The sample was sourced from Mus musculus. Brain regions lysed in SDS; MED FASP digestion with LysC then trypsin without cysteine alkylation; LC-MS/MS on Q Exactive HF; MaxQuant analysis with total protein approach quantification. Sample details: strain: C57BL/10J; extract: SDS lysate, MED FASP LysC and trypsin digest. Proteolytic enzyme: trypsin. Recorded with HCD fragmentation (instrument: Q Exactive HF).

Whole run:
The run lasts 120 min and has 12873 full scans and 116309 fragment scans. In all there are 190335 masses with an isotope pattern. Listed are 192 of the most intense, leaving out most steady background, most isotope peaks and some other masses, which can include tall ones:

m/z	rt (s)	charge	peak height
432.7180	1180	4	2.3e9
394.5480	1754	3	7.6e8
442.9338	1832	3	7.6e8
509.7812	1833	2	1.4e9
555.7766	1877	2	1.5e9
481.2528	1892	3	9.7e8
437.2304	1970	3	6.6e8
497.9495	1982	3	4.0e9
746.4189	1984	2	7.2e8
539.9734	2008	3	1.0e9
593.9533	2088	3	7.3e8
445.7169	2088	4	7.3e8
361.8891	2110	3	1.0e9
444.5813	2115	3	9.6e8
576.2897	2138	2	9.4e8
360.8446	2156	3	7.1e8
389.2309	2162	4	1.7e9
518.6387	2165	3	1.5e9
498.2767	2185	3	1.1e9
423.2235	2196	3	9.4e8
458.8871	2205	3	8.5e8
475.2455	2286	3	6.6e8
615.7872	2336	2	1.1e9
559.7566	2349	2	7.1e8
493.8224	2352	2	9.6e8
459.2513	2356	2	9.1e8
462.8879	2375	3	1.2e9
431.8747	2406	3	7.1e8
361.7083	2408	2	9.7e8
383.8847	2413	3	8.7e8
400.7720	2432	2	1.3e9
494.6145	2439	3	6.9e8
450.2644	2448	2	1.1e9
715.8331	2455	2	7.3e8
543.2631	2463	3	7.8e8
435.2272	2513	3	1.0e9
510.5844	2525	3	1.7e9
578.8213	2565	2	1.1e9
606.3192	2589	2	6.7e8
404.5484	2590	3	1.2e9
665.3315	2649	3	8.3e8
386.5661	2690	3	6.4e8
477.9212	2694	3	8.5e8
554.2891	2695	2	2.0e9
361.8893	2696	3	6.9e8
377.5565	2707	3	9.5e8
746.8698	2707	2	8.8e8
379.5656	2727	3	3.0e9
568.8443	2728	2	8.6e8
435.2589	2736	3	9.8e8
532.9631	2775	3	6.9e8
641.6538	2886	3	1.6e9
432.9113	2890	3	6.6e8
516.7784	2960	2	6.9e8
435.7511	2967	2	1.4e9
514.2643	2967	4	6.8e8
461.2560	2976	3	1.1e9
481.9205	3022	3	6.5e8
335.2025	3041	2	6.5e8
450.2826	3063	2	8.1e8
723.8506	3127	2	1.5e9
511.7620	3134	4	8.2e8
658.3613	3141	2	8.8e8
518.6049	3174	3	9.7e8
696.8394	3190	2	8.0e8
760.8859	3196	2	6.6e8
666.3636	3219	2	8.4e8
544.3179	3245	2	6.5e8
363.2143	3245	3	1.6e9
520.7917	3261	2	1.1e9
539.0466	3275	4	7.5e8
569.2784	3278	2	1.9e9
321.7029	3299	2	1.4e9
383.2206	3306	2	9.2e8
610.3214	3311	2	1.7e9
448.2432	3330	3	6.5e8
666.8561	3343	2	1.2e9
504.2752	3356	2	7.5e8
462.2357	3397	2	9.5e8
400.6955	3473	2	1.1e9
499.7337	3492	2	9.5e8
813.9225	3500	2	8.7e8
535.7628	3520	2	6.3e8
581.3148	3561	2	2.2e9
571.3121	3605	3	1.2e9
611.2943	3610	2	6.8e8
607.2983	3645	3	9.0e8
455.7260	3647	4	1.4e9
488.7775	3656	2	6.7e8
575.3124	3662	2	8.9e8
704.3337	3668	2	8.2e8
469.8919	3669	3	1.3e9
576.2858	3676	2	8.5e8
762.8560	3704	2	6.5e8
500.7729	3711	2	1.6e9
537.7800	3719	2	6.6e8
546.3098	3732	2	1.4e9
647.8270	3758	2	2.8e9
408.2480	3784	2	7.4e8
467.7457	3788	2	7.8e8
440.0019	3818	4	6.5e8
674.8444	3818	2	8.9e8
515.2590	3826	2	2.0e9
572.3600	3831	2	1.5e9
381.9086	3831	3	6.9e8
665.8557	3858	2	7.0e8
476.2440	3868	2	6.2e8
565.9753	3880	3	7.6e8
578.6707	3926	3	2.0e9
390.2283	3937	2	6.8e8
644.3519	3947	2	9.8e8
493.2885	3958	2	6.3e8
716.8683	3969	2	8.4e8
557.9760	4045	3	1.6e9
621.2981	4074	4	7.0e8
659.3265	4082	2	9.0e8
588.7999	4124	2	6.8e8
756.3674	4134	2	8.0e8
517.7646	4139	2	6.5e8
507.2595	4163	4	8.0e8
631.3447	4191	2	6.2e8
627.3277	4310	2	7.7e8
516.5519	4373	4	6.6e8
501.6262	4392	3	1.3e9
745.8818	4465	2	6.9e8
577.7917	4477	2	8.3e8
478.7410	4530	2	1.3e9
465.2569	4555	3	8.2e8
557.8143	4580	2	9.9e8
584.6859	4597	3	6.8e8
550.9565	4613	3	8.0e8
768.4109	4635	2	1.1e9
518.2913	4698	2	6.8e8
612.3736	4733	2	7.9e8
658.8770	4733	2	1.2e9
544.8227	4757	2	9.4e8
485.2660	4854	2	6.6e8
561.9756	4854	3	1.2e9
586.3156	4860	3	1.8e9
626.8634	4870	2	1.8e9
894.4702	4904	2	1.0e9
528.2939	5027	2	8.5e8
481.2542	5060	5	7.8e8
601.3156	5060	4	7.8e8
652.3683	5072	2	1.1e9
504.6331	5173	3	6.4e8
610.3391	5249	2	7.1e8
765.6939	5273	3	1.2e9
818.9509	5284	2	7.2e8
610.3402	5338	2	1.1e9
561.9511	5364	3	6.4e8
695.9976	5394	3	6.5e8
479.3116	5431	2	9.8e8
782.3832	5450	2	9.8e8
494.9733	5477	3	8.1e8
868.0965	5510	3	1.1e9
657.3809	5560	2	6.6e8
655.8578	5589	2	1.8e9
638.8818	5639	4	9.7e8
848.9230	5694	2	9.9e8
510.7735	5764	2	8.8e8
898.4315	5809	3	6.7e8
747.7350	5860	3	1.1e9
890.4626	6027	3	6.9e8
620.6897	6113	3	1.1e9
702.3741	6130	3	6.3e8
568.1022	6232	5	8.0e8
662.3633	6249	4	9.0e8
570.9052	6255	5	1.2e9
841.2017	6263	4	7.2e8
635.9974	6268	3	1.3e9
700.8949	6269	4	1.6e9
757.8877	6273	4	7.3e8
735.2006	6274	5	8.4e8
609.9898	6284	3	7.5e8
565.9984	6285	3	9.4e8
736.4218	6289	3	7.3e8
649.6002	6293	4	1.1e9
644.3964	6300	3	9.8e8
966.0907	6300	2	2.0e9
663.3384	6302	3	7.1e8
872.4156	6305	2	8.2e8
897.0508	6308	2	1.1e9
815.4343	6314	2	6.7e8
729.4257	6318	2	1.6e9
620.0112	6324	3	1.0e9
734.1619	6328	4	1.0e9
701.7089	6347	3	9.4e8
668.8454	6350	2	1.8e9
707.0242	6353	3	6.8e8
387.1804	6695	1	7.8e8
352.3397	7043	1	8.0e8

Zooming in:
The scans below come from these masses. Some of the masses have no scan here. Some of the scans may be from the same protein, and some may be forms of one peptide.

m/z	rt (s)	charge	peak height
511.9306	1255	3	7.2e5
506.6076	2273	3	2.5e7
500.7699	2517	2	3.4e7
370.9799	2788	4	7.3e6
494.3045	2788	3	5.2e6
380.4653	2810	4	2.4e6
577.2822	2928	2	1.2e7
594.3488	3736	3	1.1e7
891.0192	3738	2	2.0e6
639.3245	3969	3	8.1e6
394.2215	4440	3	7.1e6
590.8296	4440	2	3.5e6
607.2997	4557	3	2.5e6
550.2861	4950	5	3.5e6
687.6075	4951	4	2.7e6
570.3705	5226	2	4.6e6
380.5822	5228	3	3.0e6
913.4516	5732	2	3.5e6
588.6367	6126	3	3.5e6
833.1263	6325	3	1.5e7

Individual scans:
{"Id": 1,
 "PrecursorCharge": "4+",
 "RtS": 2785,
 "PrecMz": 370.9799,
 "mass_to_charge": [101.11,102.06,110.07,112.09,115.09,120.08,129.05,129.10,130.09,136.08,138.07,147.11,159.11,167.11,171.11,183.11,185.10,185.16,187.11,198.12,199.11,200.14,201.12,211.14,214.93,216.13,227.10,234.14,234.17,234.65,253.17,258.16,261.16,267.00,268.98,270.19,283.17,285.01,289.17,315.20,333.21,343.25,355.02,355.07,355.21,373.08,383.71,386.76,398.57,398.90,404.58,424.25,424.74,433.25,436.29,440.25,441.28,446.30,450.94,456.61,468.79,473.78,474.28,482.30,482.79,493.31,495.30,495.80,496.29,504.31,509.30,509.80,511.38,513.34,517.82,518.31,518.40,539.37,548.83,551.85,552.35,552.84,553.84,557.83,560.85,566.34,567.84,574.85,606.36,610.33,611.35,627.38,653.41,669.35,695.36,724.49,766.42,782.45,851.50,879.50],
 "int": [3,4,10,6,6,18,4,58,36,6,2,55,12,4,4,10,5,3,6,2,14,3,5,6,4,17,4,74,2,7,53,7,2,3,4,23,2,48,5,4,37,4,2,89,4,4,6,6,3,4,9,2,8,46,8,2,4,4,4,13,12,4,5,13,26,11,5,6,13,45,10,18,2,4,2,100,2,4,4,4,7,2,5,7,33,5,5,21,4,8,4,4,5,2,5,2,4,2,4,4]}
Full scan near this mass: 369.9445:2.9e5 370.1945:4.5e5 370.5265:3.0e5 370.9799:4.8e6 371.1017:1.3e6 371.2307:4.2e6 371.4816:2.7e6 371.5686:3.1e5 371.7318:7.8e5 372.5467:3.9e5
Candidates:
* LRPENVRVAIVSK (confidence 99%)
Protein: Insulin-degrading enzyme (Ide, Q9JHR7)
Annotation: 101.11 = K immonium | 102.06 = E immonium | 112.09 = R-NH3 immonium | 129.10 = y1-H2O | 130.09 = y1-NH3 | 147.11 = y1 | 159.11 = int. VS-CO | 167.11 = y3^2 | 171.11 = int. VA | 187.11 = int. VS | 199.11 = int. PE-CO | 216.13 = y2-H2O | 227.10 = int. PE | 234.14 = y2 | 253.17 = b2-NH3 | 270.19 = b2 | 289.17 = b7^3 | 315.20 = y3-H2O | 333.21 = y3 | 355.21 = b6^2 | 386.76 = y7^2 | 404.58 = y11^3 | 424.25 = b7-H2O^2 | 424.74 = b7-NH3^2 | 433.25 = b7^2 | 436.29 = y8^2 | 446.30 = y4 | 456.61 = y12^3 | 473.78 = b8-H2O^2 | 474.28 = b8-NH3^2 | 482.79 = b8^2 | 493.31 = y9^2 | 509.30 = b9-H2O^2 | 509.80 = b9-NH3^2 | 518.31 = b9^2 | 548.83 = y10-H2O^2 | 557.83 = y10^2 | 566.34 = b10-NH3^2 | 574.85 = b10^2 | 606.36 = y11^2 | 610.33 = b5

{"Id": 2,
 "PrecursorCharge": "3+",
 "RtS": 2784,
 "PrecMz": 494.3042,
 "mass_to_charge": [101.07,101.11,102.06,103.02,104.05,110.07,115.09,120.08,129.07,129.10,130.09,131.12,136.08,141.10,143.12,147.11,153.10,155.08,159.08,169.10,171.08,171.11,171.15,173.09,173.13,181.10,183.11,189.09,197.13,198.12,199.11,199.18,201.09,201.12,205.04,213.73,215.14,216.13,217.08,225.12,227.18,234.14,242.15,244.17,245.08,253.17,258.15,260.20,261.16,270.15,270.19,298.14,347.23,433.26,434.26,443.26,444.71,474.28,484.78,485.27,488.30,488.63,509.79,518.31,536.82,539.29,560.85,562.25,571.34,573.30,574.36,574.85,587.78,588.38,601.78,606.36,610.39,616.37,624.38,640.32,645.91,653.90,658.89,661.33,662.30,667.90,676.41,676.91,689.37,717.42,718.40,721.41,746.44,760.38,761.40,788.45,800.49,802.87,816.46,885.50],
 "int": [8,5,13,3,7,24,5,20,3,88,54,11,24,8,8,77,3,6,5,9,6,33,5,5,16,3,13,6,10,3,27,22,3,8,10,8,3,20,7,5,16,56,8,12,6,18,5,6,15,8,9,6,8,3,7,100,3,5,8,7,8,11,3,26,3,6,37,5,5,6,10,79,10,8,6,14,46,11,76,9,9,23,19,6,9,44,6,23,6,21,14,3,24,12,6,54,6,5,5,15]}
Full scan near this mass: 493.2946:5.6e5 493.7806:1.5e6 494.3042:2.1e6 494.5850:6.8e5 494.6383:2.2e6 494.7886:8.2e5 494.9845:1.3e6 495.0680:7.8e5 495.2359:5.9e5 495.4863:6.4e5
The same neutral mass as scan 1, in a different charge state and at about the same time. Recurring here: that scan's b2, b7^2, b9^2, b10^2, y1, y2 and y11^2.
Candidates:
* LRPENVRVAIVSK (confidence 99%)
Protein: Insulin-degrading enzyme (Ide, Q9JHR7)
Annotation: 101.11 = K immonium | 102.06 = E immonium | 129.10 = y1-H2O | 130.09 = y1-NH3 | 147.11 = y1 | 215.14 = y4-NH3^2 | 216.13 = y2-H2O | 234.14 = y2 | 253.17 = b2-NH3 | 270.19 = b2 | 433.26 = b7^2 | 474.28 = b8-NH3^2 | 488.30 = precursor-H2O^3 | 488.63 = precursor-NH3^3 | 509.79 = b9-NH3^2 | 518.31 = b9^2 | 574.85 = b10^2 | 606.36 = y11^2 | 624.38 = b11^2 | 658.89 = b12-H2O^2 | 667.90 = b12^2
Likely interfering peptide: TPAEQLLSK/2 at m/z 493.78, with 199.11 = b2 | 270.15 = b3 | 347.23 = y3 | 588.38 = y5 | 717.42 = y6 | 788.45 = y7 | 885.50 = y8

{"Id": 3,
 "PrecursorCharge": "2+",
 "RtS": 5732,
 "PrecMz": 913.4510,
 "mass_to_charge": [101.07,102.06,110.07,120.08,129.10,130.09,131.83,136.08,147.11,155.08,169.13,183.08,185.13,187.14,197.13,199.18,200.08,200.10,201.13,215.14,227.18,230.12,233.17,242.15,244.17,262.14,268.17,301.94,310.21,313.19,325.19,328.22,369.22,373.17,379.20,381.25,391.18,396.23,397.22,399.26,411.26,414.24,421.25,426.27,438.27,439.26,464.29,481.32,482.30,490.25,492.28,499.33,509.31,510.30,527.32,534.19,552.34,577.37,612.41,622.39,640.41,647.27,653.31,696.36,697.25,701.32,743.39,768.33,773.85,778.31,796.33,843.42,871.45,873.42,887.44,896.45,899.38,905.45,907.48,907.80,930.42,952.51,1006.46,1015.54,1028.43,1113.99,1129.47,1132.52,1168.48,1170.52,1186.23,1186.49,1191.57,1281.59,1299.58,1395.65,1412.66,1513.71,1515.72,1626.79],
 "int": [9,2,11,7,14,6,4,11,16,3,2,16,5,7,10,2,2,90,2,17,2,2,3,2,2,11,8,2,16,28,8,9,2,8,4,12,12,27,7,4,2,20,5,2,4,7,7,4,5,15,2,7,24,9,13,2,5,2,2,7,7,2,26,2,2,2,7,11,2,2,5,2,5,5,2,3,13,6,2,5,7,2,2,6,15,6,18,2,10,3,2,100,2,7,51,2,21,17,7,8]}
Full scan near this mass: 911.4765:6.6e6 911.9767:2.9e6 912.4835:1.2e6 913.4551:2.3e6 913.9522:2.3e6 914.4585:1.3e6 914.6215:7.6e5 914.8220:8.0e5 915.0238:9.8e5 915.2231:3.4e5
Candidates:
* AQLTLLGTEMDYVEDK (confidence 99%)
Protein: Iron-sulfur cluster assembly 1 homolog, mitochondrial (Isca1, Q9D924)
Annotation: 101.07 = Q immonium | 102.06 = E immonium | 129.10 = y1-H2O | 130.09 = y1-NH3 | 136.08 = Y immonium | 147.11 = y1 | 183.08 = b2-NH3 | 187.14 = int. LT-CO | 197.13 = int. LT-H2O | 199.18 = int. LL-CO | 200.10 = b2 | 215.14 = int. LT | 227.18 = int. LL | 242.15 = int. QL | 262.14 = y2 | 310.21 = int. LTL-H2O | 313.19 = b3 | 328.22 = int. LTL | 373.17 = y3-H2O | 391.18 = y3 | 396.23 = b4-H2O | 414.24 = b4 | 490.25 = y4 | 499.33 = a5 | 509.31 = b5-H2O | 527.32 = b5 | 622.39 = b6-H2O | 640.41 = b6 | 653.31 = y5 | 899.38 = y7 | 1028.43 = y8 | 1129.47 = y9 | 1168.48 = y10-H2O | 1186.49 = y10 | 1299.58 = y11 | 1412.66 = y12 | 1513.71 = y13 | 1626.79 = y14

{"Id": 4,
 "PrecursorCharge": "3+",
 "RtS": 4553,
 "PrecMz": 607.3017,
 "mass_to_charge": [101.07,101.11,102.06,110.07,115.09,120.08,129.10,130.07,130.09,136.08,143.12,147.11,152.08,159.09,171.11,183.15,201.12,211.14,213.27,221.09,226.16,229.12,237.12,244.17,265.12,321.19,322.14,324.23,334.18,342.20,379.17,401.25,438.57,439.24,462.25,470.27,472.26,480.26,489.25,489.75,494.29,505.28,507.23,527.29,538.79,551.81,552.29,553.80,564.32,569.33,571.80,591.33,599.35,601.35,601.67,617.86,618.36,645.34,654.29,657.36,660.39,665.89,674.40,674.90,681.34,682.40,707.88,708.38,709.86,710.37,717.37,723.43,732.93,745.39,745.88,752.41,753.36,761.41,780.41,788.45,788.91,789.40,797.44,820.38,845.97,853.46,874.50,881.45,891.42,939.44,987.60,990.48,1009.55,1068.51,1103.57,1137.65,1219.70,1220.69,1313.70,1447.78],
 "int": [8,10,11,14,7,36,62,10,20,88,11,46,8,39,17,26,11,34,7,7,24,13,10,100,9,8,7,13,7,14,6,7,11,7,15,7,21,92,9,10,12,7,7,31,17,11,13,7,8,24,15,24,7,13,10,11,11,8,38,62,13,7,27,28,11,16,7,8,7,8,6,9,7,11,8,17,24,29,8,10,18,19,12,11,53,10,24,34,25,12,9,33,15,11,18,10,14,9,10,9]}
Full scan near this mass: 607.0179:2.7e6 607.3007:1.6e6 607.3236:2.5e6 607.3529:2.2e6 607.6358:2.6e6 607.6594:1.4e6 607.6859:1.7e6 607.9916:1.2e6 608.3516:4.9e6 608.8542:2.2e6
Candidates:
* LRAEGPQEWVFQECK (confidence 99%)
Protein: Insulin-degrading enzyme (Ide, Q9JHR7)
Annotation: 101.07 = Q immonium | 101.11 = K immonium | 102.06 = E immonium | 120.08 = F immonium | 129.10 = y1-H2O | 130.09 = y1-NH3 | 147.11 = y1 | 159.09 = W immonium | 379.17 = y3 | 470.27 = b4 | 507.23 = y4 | 527.29 = b5 | 654.29 = y5 | 752.41 = b7 | 753.36 = y6 | 853.46 = a8 | 881.45 = b8 | 939.44 = y7
Likely interfering peptide: KPELVRSPMVPLPMPK/3 at m/z 607.02, with 226.16 = b2 | 244.17 = y2 | 472.26 = y4 | 682.40 = y6 | 1009.55 = y9 | 1137.65 = b10

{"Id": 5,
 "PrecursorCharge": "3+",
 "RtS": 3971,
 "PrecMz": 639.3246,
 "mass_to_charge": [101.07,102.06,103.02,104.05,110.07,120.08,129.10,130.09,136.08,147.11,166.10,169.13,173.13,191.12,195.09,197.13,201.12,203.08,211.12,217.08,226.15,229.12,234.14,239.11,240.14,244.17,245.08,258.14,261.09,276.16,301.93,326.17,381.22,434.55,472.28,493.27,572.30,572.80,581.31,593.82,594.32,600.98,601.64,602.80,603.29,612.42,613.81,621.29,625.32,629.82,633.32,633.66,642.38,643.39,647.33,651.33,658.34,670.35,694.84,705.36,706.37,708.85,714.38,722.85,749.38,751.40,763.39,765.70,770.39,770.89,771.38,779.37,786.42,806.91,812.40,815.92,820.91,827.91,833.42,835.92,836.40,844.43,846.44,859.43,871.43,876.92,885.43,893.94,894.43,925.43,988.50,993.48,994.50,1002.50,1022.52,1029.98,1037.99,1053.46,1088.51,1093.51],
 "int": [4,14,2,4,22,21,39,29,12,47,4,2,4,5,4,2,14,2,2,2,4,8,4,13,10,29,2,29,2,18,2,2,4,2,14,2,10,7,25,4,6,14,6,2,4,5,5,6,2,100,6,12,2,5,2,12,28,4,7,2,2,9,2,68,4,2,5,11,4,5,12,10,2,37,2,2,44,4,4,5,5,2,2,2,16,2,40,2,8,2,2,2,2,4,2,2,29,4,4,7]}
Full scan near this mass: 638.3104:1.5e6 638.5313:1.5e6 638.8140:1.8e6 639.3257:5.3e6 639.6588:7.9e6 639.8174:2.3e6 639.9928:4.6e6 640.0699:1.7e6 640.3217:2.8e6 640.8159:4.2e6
Candidates:
* DLMEAIRRASN(+0.98)GEPVEK (confidence 95%)
Protein: Migration and invasion enhancer 1 (Mien1, Q9CQ86)
Annotation: 102.06 = E immonium | 104.05 = M immonium | 129.10 = y1-H2O | 130.09 = y1-NH3 | 147.11 = y1 | 169.13 = int. PV-CO | 197.13 = int. PV | 201.12 = a2 | 229.12 = b2 | 258.14 = y2-H2O | 261.09 = int. ME | 276.16 = y2 | 326.17 = int. EPV | 472.28 = y4 | 493.27 = b8^2 | 572.30 = b10^2 | 600.98 = y16^3 | 613.81 = y11-NH3^2 | 629.82 = b11^2 | 633.32 = precursor-H2O^3 | 633.66 = precursor-H2O^3+i | 658.34 = y6 | 670.35 = y12-NH3^2 | 714.38 = y13^2 | 722.85 = b13^2 | 770.39 = y14-NH3^2 | 770.89 = y14-NH3^2+i | 771.38 = b14^2 | 812.40 = b7-NH3 | 820.91 = b15^2 | 835.92 = y15-NH3^2 | 844.43 = y15^2 | 876.92 = b16-NH3^2 | 885.43 = b16^2

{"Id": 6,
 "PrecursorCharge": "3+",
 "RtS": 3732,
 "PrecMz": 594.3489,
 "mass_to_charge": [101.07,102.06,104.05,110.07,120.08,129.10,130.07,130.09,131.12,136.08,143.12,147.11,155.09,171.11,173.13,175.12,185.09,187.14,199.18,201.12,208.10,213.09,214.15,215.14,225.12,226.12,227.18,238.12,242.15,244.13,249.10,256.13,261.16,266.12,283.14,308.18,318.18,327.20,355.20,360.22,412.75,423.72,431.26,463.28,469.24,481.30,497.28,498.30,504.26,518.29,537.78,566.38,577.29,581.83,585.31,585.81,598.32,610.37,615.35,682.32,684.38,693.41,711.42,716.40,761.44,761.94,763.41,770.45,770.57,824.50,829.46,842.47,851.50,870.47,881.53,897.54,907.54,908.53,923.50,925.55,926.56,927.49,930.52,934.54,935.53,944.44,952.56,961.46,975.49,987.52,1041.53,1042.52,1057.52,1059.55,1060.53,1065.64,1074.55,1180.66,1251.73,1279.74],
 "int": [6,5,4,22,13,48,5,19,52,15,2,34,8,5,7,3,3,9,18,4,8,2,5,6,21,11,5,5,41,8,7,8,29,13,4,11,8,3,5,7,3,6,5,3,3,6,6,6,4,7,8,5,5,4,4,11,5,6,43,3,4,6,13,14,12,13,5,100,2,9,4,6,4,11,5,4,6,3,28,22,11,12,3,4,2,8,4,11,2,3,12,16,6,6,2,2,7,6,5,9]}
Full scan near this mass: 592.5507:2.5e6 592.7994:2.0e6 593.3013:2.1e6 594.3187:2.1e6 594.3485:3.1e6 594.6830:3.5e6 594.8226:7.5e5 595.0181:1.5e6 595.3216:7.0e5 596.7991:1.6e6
Candidates:
* LQPTRAALTLTPSAVNK (confidence 99%)
Protein: Iron-sulfur cluster assembly 1 homolog, mitochondrial (Isca1, Q9D924)
Annotation: 101.07 = Q immonium | 129.10 = y1-H2O | 130.09 = y1-NH3 | 147.11 = y1 | 214.15 = a2 | 225.12 = b2-NH3 | 238.12 = int. PSA-H2O | 242.15 = b2 | 244.13 = y2-NH3 | 256.13 = int. PSA | 261.16 = y2 | 308.18 = y6^2 | 355.20 = int. PSAV | 360.22 = y3 | 431.26 = y4 | 469.24 = int. PSAVN | 497.28 = int. PTRAA | 518.29 = y5 | 598.32 = y6-NH3 | 610.37 = int. PTRAAL | 615.35 = y6 | 711.42 = b14^2 | 716.40 = y7 | 761.44 = y15-H2O^2 | 761.94 = y15-NH3^2 | 770.45 = y15^2 | 851.50 = b8 | 930.52 = y9 | 934.54 = b9-H2O | 935.53 = b9-NH3 | 952.56 = b9 | 1065.64 = b10
Likely interfering peptide: ILDRWWGNK/2 at m/z 594.32, with 227.18 = b2 | 318.18 = y3 | 498.30 = b4 | 504.26 = y4 | 684.38 = b5 | 927.49 = b7 | 961.46 = y7 | 1041.53 = b8 | 1074.55 = y8

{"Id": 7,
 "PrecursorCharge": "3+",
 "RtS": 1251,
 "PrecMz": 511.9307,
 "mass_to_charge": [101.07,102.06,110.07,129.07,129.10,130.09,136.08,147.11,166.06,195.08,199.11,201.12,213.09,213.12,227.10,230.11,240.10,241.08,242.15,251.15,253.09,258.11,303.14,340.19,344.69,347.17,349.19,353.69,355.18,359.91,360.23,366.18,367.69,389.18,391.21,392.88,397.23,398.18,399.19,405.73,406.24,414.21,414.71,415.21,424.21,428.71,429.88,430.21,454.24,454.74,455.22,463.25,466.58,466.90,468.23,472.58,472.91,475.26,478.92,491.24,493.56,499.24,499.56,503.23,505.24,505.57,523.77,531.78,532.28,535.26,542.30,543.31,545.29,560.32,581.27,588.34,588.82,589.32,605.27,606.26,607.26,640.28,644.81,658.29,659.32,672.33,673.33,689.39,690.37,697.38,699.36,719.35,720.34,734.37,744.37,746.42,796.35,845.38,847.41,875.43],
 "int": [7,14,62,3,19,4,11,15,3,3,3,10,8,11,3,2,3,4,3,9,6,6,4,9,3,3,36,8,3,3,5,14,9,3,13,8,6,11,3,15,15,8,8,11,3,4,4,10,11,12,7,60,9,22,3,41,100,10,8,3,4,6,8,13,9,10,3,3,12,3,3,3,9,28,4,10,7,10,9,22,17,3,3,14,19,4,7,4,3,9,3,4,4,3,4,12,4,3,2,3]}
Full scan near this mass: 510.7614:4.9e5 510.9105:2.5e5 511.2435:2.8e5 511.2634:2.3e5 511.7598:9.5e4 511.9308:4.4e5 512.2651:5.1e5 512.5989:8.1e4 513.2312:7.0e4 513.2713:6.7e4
Candidates:
* RAYPGNEGTIDGRK (confidence 90%)
Protein: Uncharacterized protein KIAA0930 homolog (Q3UE31)
Annotation: 102.06 = E immonium | 129.10 = y1-H2O | 130.09 = y1-NH3 | 136.08 = Y immonium | 147.11 = y1 | 360.23 = y3 | 391.21 = b3 | 475.26 = y4 | 523.77 = y10^2 | 545.29 = b5 | 588.34 = y5 | 644.81 = y12-H2O^2 | 659.32 = b6 | 689.39 = y6 | 746.42 = y7 | 845.38 = b8

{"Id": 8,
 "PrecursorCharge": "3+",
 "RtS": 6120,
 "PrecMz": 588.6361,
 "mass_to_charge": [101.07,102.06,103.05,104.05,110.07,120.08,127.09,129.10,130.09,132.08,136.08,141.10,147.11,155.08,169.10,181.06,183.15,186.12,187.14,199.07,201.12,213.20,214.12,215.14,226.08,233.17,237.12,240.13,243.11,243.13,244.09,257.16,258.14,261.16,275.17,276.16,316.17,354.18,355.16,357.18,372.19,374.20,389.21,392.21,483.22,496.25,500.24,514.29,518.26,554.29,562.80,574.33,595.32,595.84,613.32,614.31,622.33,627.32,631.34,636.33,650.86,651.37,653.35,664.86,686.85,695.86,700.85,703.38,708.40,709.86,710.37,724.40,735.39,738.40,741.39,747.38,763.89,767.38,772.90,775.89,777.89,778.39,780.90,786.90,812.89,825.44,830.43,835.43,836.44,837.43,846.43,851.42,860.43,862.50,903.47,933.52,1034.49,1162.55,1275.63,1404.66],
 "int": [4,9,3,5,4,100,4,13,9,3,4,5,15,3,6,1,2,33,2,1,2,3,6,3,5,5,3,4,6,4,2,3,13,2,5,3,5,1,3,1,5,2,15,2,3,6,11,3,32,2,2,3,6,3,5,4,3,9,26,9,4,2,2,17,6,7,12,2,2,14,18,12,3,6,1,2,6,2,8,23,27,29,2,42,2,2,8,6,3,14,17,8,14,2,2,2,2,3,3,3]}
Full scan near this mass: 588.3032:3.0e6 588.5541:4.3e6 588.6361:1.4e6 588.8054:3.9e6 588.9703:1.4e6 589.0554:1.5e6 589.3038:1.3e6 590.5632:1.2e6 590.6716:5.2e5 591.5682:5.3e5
Candidates:
* NVMNDAWRLFQLEK (confidence 99%)
Protein: Insulin-degrading enzyme (Ide, Q9JHR7)
Annotation: 101.07 = Q immonium | 102.06 = E immonium | 104.05 = M immonium | 120.08 = F immonium | 129.10 = y1-H2O | 130.09 = y1-NH3 | 147.11 = y1 | 186.12 = a2 | 214.12 = b2 | 258.14 = y2-H2O | 276.16 = y2 | 595.84 = y9^2 | 653.35 = y10^2 | 710.37 = y11^2 | 767.38 = y12-NH3^2 | 775.89 = y12^2 | 825.44 = y13^2
Likely interfering peptide: EDLRVLMEREFPGFLENQK/4 at m/z 588.30, with 275.17 = y2 | 389.21 = y3 | 518.26 = y4 | 631.34 = y5 | 835.43 = y7

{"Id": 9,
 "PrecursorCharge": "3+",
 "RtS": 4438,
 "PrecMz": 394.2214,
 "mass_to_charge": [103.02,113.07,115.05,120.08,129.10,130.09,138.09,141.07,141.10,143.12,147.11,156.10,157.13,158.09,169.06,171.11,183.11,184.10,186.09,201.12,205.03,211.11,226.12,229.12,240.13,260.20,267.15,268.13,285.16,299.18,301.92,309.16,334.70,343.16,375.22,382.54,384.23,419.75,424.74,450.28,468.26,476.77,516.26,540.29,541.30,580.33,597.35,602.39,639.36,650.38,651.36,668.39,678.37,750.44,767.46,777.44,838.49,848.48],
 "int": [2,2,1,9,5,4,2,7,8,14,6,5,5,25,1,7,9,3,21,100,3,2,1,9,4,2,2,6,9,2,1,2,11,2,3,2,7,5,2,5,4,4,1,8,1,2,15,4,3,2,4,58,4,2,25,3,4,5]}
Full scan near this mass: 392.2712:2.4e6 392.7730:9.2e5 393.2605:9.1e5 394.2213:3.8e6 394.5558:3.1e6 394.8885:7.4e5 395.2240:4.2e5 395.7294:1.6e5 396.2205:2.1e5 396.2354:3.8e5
Candidates:
* DLNAVAFRFK (confidence 99%)
Protein: Insulin-degrading enzyme (Ide, Q9JHR7)
Annotation: 120.08 = F immonium | 129.10 = y1-H2O | 130.09 = y1-NH3 | 143.12 = int. AV-CO | 147.11 = y1 | 158.09 = int. NA-CO | 171.11 = int. AV | 186.09 = int. NA | 201.12 = a2 | 211.11 = b2-H2O | 229.12 = b2 | 285.16 = int. NAV | 299.18 = y4^2 | 334.70 = y5^2 | 343.16 = b3 | 375.22 = int. AFR | 384.23 = y6^2 | 419.75 = y7^2 | 450.28 = y3 | 468.26 = y8-NH3^2 | 476.77 = y8^2 | 580.33 = y4-NH3 | 597.35 = y4 | 651.36 = y5-NH3 | 668.39 = y5 | 750.44 = y6-NH3 | 767.46 = y6 | 838.49 = y7

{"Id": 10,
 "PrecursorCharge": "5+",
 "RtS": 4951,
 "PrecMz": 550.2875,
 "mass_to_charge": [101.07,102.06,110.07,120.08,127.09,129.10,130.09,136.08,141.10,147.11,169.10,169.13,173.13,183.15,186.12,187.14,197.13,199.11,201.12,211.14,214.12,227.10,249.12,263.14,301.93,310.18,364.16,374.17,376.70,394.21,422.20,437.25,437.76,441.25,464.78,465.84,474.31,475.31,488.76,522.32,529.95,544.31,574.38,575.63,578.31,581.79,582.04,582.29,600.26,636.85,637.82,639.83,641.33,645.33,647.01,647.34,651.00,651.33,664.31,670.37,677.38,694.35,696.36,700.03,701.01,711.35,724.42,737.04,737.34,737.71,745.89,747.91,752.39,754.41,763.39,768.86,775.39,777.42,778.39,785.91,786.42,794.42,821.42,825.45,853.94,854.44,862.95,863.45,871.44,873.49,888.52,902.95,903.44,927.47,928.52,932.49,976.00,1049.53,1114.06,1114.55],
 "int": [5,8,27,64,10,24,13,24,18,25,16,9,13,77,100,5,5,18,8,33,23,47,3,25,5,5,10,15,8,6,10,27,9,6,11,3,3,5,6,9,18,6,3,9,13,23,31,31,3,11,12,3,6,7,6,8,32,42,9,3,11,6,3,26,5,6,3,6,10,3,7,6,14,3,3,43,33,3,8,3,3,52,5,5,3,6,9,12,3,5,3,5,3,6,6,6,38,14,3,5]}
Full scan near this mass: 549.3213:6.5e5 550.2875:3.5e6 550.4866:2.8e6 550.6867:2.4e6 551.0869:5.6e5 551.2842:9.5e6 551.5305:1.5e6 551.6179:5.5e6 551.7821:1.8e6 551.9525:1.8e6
Candidates:
* NVPLPEFPEHPFQEEHLRQLYK (confidence 99%)
Protein: Insulin-degrading enzyme (Ide, Q9JHR7)
Annotation: 101.07 = Q immonium | 102.06 = E immonium | 110.07 = H immonium | 120.08 = F immonium | 129.10 = y1-H2O | 130.09 = y1-NH3 | 136.08 = Y immonium | 147.11 = y1 | 186.12 = a2 | 214.12 = b2 | 310.18 = y2 | 364.16 = int. PEH | 374.17 = int. PEF | 529.95 = y12^3 | 575.63 = y13^3 | 600.26 = int. PEFPE | 651.00 = y15^3 | 651.33 = y15^3+i | 700.03 = y16^3 | 745.89 = y11^2 | 775.39 = y18^3 | 785.91 = y12-NH3^2 | 794.42 = y12^2 | 853.94 = y13-H2O^2 | 854.44 = y13-NH3^2 | 862.95 = y13^2 | 863.45 = y13^2+i | 927.47 = y14^2 | 976.00 = y15^2 | 1049.53 = y16^2 | 1114.06 = y17^2 | 1114.55 = y17^2+i

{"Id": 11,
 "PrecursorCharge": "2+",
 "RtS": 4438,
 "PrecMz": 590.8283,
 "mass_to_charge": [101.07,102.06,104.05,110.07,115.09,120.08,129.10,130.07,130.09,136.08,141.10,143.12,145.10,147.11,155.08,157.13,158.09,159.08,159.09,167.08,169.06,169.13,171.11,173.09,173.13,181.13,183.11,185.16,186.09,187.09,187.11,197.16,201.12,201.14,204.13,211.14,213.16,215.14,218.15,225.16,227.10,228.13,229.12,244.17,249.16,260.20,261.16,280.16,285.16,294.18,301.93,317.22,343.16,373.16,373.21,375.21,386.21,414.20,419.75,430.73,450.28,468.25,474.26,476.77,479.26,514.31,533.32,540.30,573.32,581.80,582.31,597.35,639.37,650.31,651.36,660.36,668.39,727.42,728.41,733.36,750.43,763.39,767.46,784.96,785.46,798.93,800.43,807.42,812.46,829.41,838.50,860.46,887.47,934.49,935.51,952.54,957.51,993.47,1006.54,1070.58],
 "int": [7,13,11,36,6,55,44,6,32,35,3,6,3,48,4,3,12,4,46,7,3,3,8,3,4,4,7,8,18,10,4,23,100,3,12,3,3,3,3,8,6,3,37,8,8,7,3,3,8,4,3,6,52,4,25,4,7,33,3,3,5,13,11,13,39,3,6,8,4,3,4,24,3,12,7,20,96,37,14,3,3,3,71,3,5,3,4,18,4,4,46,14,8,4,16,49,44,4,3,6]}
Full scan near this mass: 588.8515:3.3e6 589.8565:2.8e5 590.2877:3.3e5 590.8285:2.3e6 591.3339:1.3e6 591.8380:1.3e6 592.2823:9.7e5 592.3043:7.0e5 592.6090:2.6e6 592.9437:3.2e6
The same neutral mass as scan 9, in a different charge state and at about the same time. Recurring here: scan 9's y1, y3, y4, y5, y6, y7, y7^2 and y8^2.
Candidates:
* DLNAVAFRFK (confidence 99%)
Protein: Insulin-degrading enzyme (Ide, Q9JHR7)
Annotation: 120.08 = F immonium | 129.10 = y1-H2O | 130.09 = y1-NH3 | 143.12 = int. AV-CO | 147.11 = y1 | 158.09 = int. NA-CO | 171.11 = int. AV | 186.09 = int. NA | 201.12 = a2 | 228.13 = int. LN | 229.12 = b2 | 285.16 = int. NAV | 294.18 = y2 | 343.16 = b3 | 375.21 = int. AFR | 386.21 = a4 | 414.20 = b4 | 419.75 = y7^2 | 450.28 = y3 | 468.25 = y8-NH3^2 | 476.77 = y8^2 | 533.32 = y9^2 | 582.31 = precursor-NH3^2 | 597.35 = y4 | 651.36 = y5-NH3 | 668.39 = y5 | 750.43 = y6-NH3 | 767.46 = y6 | 838.50 = y7 | 887.47 = b8 | 935.51 = y8-NH3 | 952.54 = y8

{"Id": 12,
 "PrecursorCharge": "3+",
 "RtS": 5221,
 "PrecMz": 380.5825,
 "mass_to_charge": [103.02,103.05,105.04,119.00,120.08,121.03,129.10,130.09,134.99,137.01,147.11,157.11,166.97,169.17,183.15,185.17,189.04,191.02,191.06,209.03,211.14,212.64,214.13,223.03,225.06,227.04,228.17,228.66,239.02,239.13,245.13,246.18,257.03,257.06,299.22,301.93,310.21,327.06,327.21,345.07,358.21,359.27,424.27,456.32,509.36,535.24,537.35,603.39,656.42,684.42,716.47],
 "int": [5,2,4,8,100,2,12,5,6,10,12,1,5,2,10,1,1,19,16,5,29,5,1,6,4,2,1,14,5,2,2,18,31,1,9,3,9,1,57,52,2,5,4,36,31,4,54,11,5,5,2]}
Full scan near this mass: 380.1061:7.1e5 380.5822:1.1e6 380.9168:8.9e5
Candidates:
* RGLPLFPLVK (confidence 99%)
Protein: Insulin-degrading enzyme (Ide, Q9JHR7)
Annotation: 120.08 = F immonium | 129.10 = y1-H2O | 130.09 = y1-NH3 | 147.11 = y1 | 183.15 = int. LP-CO | 211.14 = int. LP | 212.64 = b4^2 | 214.13 = b2 | 228.17 = y2-H2O | 228.66 = y4^2 | 245.13 = int. FP | 246.18 = y2 | 299.22 = a3 | 310.21 = int. PLV | 327.21 = b3 | 358.21 = int. PLF | 359.27 = y3 | 424.27 = b4 | 456.32 = y4 | 509.36 = a5 | 537.35 = b5 | 603.39 = y5 | 656.42 = a6 | 684.42 = b6 | 716.47 = y6

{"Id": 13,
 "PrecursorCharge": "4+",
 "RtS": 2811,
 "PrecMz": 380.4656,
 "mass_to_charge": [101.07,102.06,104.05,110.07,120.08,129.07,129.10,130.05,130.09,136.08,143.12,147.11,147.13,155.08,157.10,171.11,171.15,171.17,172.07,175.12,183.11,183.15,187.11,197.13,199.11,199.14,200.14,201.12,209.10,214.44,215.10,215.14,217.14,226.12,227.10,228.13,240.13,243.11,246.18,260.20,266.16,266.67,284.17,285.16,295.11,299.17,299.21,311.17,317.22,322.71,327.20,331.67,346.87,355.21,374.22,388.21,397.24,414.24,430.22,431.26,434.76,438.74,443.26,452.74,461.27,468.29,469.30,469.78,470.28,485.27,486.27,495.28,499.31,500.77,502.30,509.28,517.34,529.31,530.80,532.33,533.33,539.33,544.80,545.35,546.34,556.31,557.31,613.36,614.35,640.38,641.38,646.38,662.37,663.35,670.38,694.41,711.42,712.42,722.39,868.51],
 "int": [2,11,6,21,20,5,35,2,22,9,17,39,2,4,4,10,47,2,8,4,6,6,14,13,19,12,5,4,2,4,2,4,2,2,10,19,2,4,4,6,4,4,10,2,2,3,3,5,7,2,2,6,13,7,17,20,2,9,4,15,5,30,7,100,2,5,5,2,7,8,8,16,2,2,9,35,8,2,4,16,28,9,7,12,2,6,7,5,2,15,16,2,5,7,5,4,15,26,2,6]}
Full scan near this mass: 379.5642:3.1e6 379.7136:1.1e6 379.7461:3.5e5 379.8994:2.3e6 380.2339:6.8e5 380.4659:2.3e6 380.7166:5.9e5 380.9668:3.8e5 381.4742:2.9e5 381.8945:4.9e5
Candidates:
* REYRGLELANGIK (confidence 99%)
Protein: Insulin-degrading enzyme (Ide, Q9JHR7)
Annotation: 102.06 = E immonium | 129.10 = y1-H2O | 130.09 = y1-NH3 | 136.08 = Y immonium | 147.11 = y1 | 243.11 = int. ANG | 260.20 = y2 | 285.16 = int. NGI | 299.17 = int. LAN | 299.21 = y3-H2O | 317.22 = y3 | 331.67 = b5^2 | 388.21 = b6^2 | 414.24 = y4-NH3 | 431.26 = y4 | 452.74 = b7^2 | 485.27 = y5-NH3 | 502.30 = y5 | 509.28 = b8^2 | 544.80 = b9^2
Likely interfering peptide: VVAGVATALAHK/3 at m/z 379.56, with 199.14 = b2 | 284.17 = y2 | 327.20 = b4 | 355.21 = y3 | 468.29 = y4 | 640.38 = y6 | 711.42 = y7

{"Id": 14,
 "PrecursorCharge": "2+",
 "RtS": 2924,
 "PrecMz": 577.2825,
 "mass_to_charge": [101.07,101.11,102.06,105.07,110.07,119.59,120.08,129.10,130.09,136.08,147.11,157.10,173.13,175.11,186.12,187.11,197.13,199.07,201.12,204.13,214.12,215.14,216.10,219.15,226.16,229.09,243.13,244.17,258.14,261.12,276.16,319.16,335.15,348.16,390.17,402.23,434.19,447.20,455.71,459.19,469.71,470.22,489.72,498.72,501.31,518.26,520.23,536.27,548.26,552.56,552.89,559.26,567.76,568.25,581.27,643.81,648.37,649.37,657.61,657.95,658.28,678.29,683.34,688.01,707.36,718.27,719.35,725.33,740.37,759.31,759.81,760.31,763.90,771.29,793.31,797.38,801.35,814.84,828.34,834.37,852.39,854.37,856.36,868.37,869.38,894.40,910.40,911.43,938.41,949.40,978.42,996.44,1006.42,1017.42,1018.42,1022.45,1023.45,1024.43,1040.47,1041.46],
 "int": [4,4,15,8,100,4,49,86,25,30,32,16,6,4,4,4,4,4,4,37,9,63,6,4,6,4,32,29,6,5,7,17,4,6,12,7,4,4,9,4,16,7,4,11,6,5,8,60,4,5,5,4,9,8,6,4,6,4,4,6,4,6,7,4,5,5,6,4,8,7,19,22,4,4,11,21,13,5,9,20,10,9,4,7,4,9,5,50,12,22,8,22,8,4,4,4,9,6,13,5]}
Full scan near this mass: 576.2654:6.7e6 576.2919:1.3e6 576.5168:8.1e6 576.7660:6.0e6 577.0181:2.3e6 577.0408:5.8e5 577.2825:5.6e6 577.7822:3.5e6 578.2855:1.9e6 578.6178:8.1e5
Candidates:
* LENGGFPYEK (confidence 99%)
Protein: Migration and invasion enhancer 1 (Mien1, Q9CQ86)
Annotation: 101.11 = K immonium | 102.06 = E immonium | 120.08 = F immonium | 129.10 = y1-H2O | 130.09 = y1-NH3 | 136.08 = Y immonium | 147.11 = y1 | 215.14 = a2 | 229.09 = int. NGG | 243.13 = b2 | 258.14 = y2-H2O | 276.16 = y2 | 390.17 = int. PYE | 518.26 = y4-H2O | 536.27 = y4 | 683.34 = y5 | 797.38 = y7 | 894.40 = y8-NH3 | 911.43 = y8 | 1023.45 = y9-NH3 | 1040.47 = y9

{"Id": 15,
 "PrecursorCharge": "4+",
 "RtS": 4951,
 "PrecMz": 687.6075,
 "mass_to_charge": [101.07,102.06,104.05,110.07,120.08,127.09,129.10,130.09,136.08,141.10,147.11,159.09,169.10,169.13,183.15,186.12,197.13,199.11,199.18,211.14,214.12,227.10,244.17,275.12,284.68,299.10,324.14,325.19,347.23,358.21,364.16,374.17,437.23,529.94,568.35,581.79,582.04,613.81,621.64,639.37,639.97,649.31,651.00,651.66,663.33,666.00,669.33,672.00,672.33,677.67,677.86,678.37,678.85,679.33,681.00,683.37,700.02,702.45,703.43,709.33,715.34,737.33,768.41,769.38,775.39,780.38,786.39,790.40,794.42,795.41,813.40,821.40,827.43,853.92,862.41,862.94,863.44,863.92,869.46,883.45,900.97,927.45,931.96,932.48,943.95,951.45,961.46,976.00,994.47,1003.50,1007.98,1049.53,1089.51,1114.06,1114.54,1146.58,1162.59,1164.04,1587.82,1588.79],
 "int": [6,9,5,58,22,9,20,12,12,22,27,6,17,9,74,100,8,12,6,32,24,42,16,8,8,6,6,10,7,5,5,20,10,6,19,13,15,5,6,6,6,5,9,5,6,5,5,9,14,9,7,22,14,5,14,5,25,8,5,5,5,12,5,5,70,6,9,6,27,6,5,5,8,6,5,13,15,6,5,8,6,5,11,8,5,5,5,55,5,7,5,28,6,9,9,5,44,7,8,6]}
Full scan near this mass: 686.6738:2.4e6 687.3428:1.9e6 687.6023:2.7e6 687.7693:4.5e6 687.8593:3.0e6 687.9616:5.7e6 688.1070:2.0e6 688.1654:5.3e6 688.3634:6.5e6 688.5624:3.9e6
Same neutral mass as scan 10, in a different charge state and at about the same time. Recurring here: scan 10's y13^2, y14^2, y15^2, y15^3, y16^2, y16^3, y17^2 and y18^3.
Candidates:
* NVPLPEFPEHPFQEEHLRQLYK (confidence 99%)
Protein: Insulin-degrading enzyme (Ide, Q9JHR7)
Annotation: 101.07 = Q immonium | 102.06 = E immonium | 110.07 = H immonium | 120.08 = F immonium | 129.10 = y1-H2O | 130.09 = y1-NH3 | 136.08 = Y immonium | 147.11 = y1 | 169.13 = int. VP-CO | 183.15 = int. PL-CO | 186.12 = a2 | 197.13 = int. VP | 199.11 = int. PE-CO | 211.14 = int. PL | 214.12 = b2 | 227.10 = int. PE | 364.16 = int. PEH | 374.17 = int. PEF | 529.94 = y12^3 | 651.00 = y15^3 | 681.00 = b17^3 | 700.02 = y16^3 | 737.33 = int. PEFPEH | 775.39 = y18^3 | 780.38 = b7-NH3 | 794.42 = y12^2 | 813.40 = b20^3 | 862.94 = y13^2 | 863.44 = y13^2+i | 927.45 = y14^2 | 976.00 = y15^2 | 1049.53 = y16^2 | 1114.06 = y17^2 | 1162.59 = y18^2 | 1587.82 = y12

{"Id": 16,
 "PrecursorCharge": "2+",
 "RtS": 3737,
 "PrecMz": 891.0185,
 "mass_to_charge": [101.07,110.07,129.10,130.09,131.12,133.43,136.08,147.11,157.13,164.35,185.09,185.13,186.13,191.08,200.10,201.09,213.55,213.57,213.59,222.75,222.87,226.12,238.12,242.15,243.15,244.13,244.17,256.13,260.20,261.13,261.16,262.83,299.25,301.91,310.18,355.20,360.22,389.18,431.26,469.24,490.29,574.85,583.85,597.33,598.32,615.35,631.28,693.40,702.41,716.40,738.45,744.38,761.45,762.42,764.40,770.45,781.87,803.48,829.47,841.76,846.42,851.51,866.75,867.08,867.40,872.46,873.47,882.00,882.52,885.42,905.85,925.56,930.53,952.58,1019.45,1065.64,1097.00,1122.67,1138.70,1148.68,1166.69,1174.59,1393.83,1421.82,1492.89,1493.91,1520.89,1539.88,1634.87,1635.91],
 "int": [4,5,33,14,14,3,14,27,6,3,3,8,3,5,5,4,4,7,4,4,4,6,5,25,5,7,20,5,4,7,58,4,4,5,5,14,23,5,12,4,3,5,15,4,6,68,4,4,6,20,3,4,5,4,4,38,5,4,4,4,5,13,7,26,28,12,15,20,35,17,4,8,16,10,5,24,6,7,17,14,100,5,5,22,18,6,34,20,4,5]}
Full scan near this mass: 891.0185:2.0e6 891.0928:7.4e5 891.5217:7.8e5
Same neutral mass as scan 6, at another charge and at about the same time. Recurring here: scan 6's y1, y2, y3, y4, y6, y7, y9 and y15^2.
Candidates:
* LQPTRAALTLTPSAVNK (confidence 99%)
Protein: Iron-sulfur cluster assembly 1 homolog, mitochondrial (Isca1, Q9D924)
Annotation: 101.07 = Q immonium | 129.10 = y1-H2O | 130.09 = y1-NH3 | 147.11 = y1 | 157.13 = int. AL-CO | 185.09 = int. PS | 185.13 = int. AL | 226.12 = int. QP | 238.12 = int. PSA-H2O | 242.15 = b2 | 243.15 = y2-H2O | 244.13 = y2-NH3 | 256.13 = int. PSA | 261.16 = y2 | 355.20 = int. PSAV | 360.22 = y3 | 431.26 = y4 | 469.24 = int. PSAVN | 574.85 = b11-H2O^2 | 583.85 = b11^2 | 597.33 = y6-H2O | 598.32 = y6-NH3 | 615.35 = y6 | 702.41 = b14-H2O^2 | 716.40 = y7 | 761.45 = y15-H2O^2 | 770.45 = y15^2 | 829.47 = y8 | 851.51 = b8 | 882.00 = precursor-H2O^2 | 882.52 = precursor-NH3^2 | 930.53 = y9 | 1065.64 = b10 | 1138.70 = a11 | 1148.68 = b11-H2O | 1166.69 = b11 | 1421.82 = b14 | 1492.89 = a15 | 1520.89 = b15 | 1539.88 = y15

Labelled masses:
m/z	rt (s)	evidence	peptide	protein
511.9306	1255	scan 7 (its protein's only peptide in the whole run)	RAYPGNEGTIDGRK	Uncharacterized protein KIAA0930 homolog (Q3UE31) (rests on one peptide)
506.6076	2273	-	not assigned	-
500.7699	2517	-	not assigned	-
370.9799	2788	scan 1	LRPENVRVAIVSK	Ide
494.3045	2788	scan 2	LRPENVRVAIVSK	Ide
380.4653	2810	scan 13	REYRGLELANGIK	Ide
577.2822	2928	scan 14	LENGGFPYEK	Mien1
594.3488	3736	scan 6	LQPTRAALTLTPSAVNK	Isca1
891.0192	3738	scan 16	LQPTRAALTLTPSAVNK	Isca1
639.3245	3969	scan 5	DLMEAIRRASN(+0.98)GEPVEK	Mien1
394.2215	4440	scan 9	DLNAVAFRFK	Ide
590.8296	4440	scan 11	DLNAVAFRFK	Ide
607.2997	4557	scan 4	LRAEGPQEWVFQECK	Ide
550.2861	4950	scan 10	NVPLPEFPEHPFQEEHLRQLYK	Ide
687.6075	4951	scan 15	NVPLPEFPEHPFQEEHLRQLYK	Ide
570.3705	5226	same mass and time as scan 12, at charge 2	RGLPLFPLVK	Ide
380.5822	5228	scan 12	RGLPLFPLVK	Ide
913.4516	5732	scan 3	AQLTLLGTEMDYVEDK	Isca1
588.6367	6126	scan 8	NVMNDAWRLFQLEK	Ide
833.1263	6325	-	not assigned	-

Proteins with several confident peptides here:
- Scans 1, 2, 4, 8, 9, 10, 11, 12, 13 and 15: 7 peptides of Insulin-degrading enzyme (Ide, Q9JHR7). These scans cover residues 62-74, 193-206, 282-303, 401-425, 471-483 and 1000-1009 of its 1019 residues.
- Scans 3, 6 and 16: 2 peptides of Iron-sulfur cluster assembly 1 homolog, mitochondrial (Isca1, Q9D924). These scans cover residues 18-34 and 90-105 of its 129 residues.
- Scans 5 and 14: 2 peptides of Migration and invasion enhancer 1 (Mien1, Q9CQ86). These scans cover residues 78-104 of its 115 residues.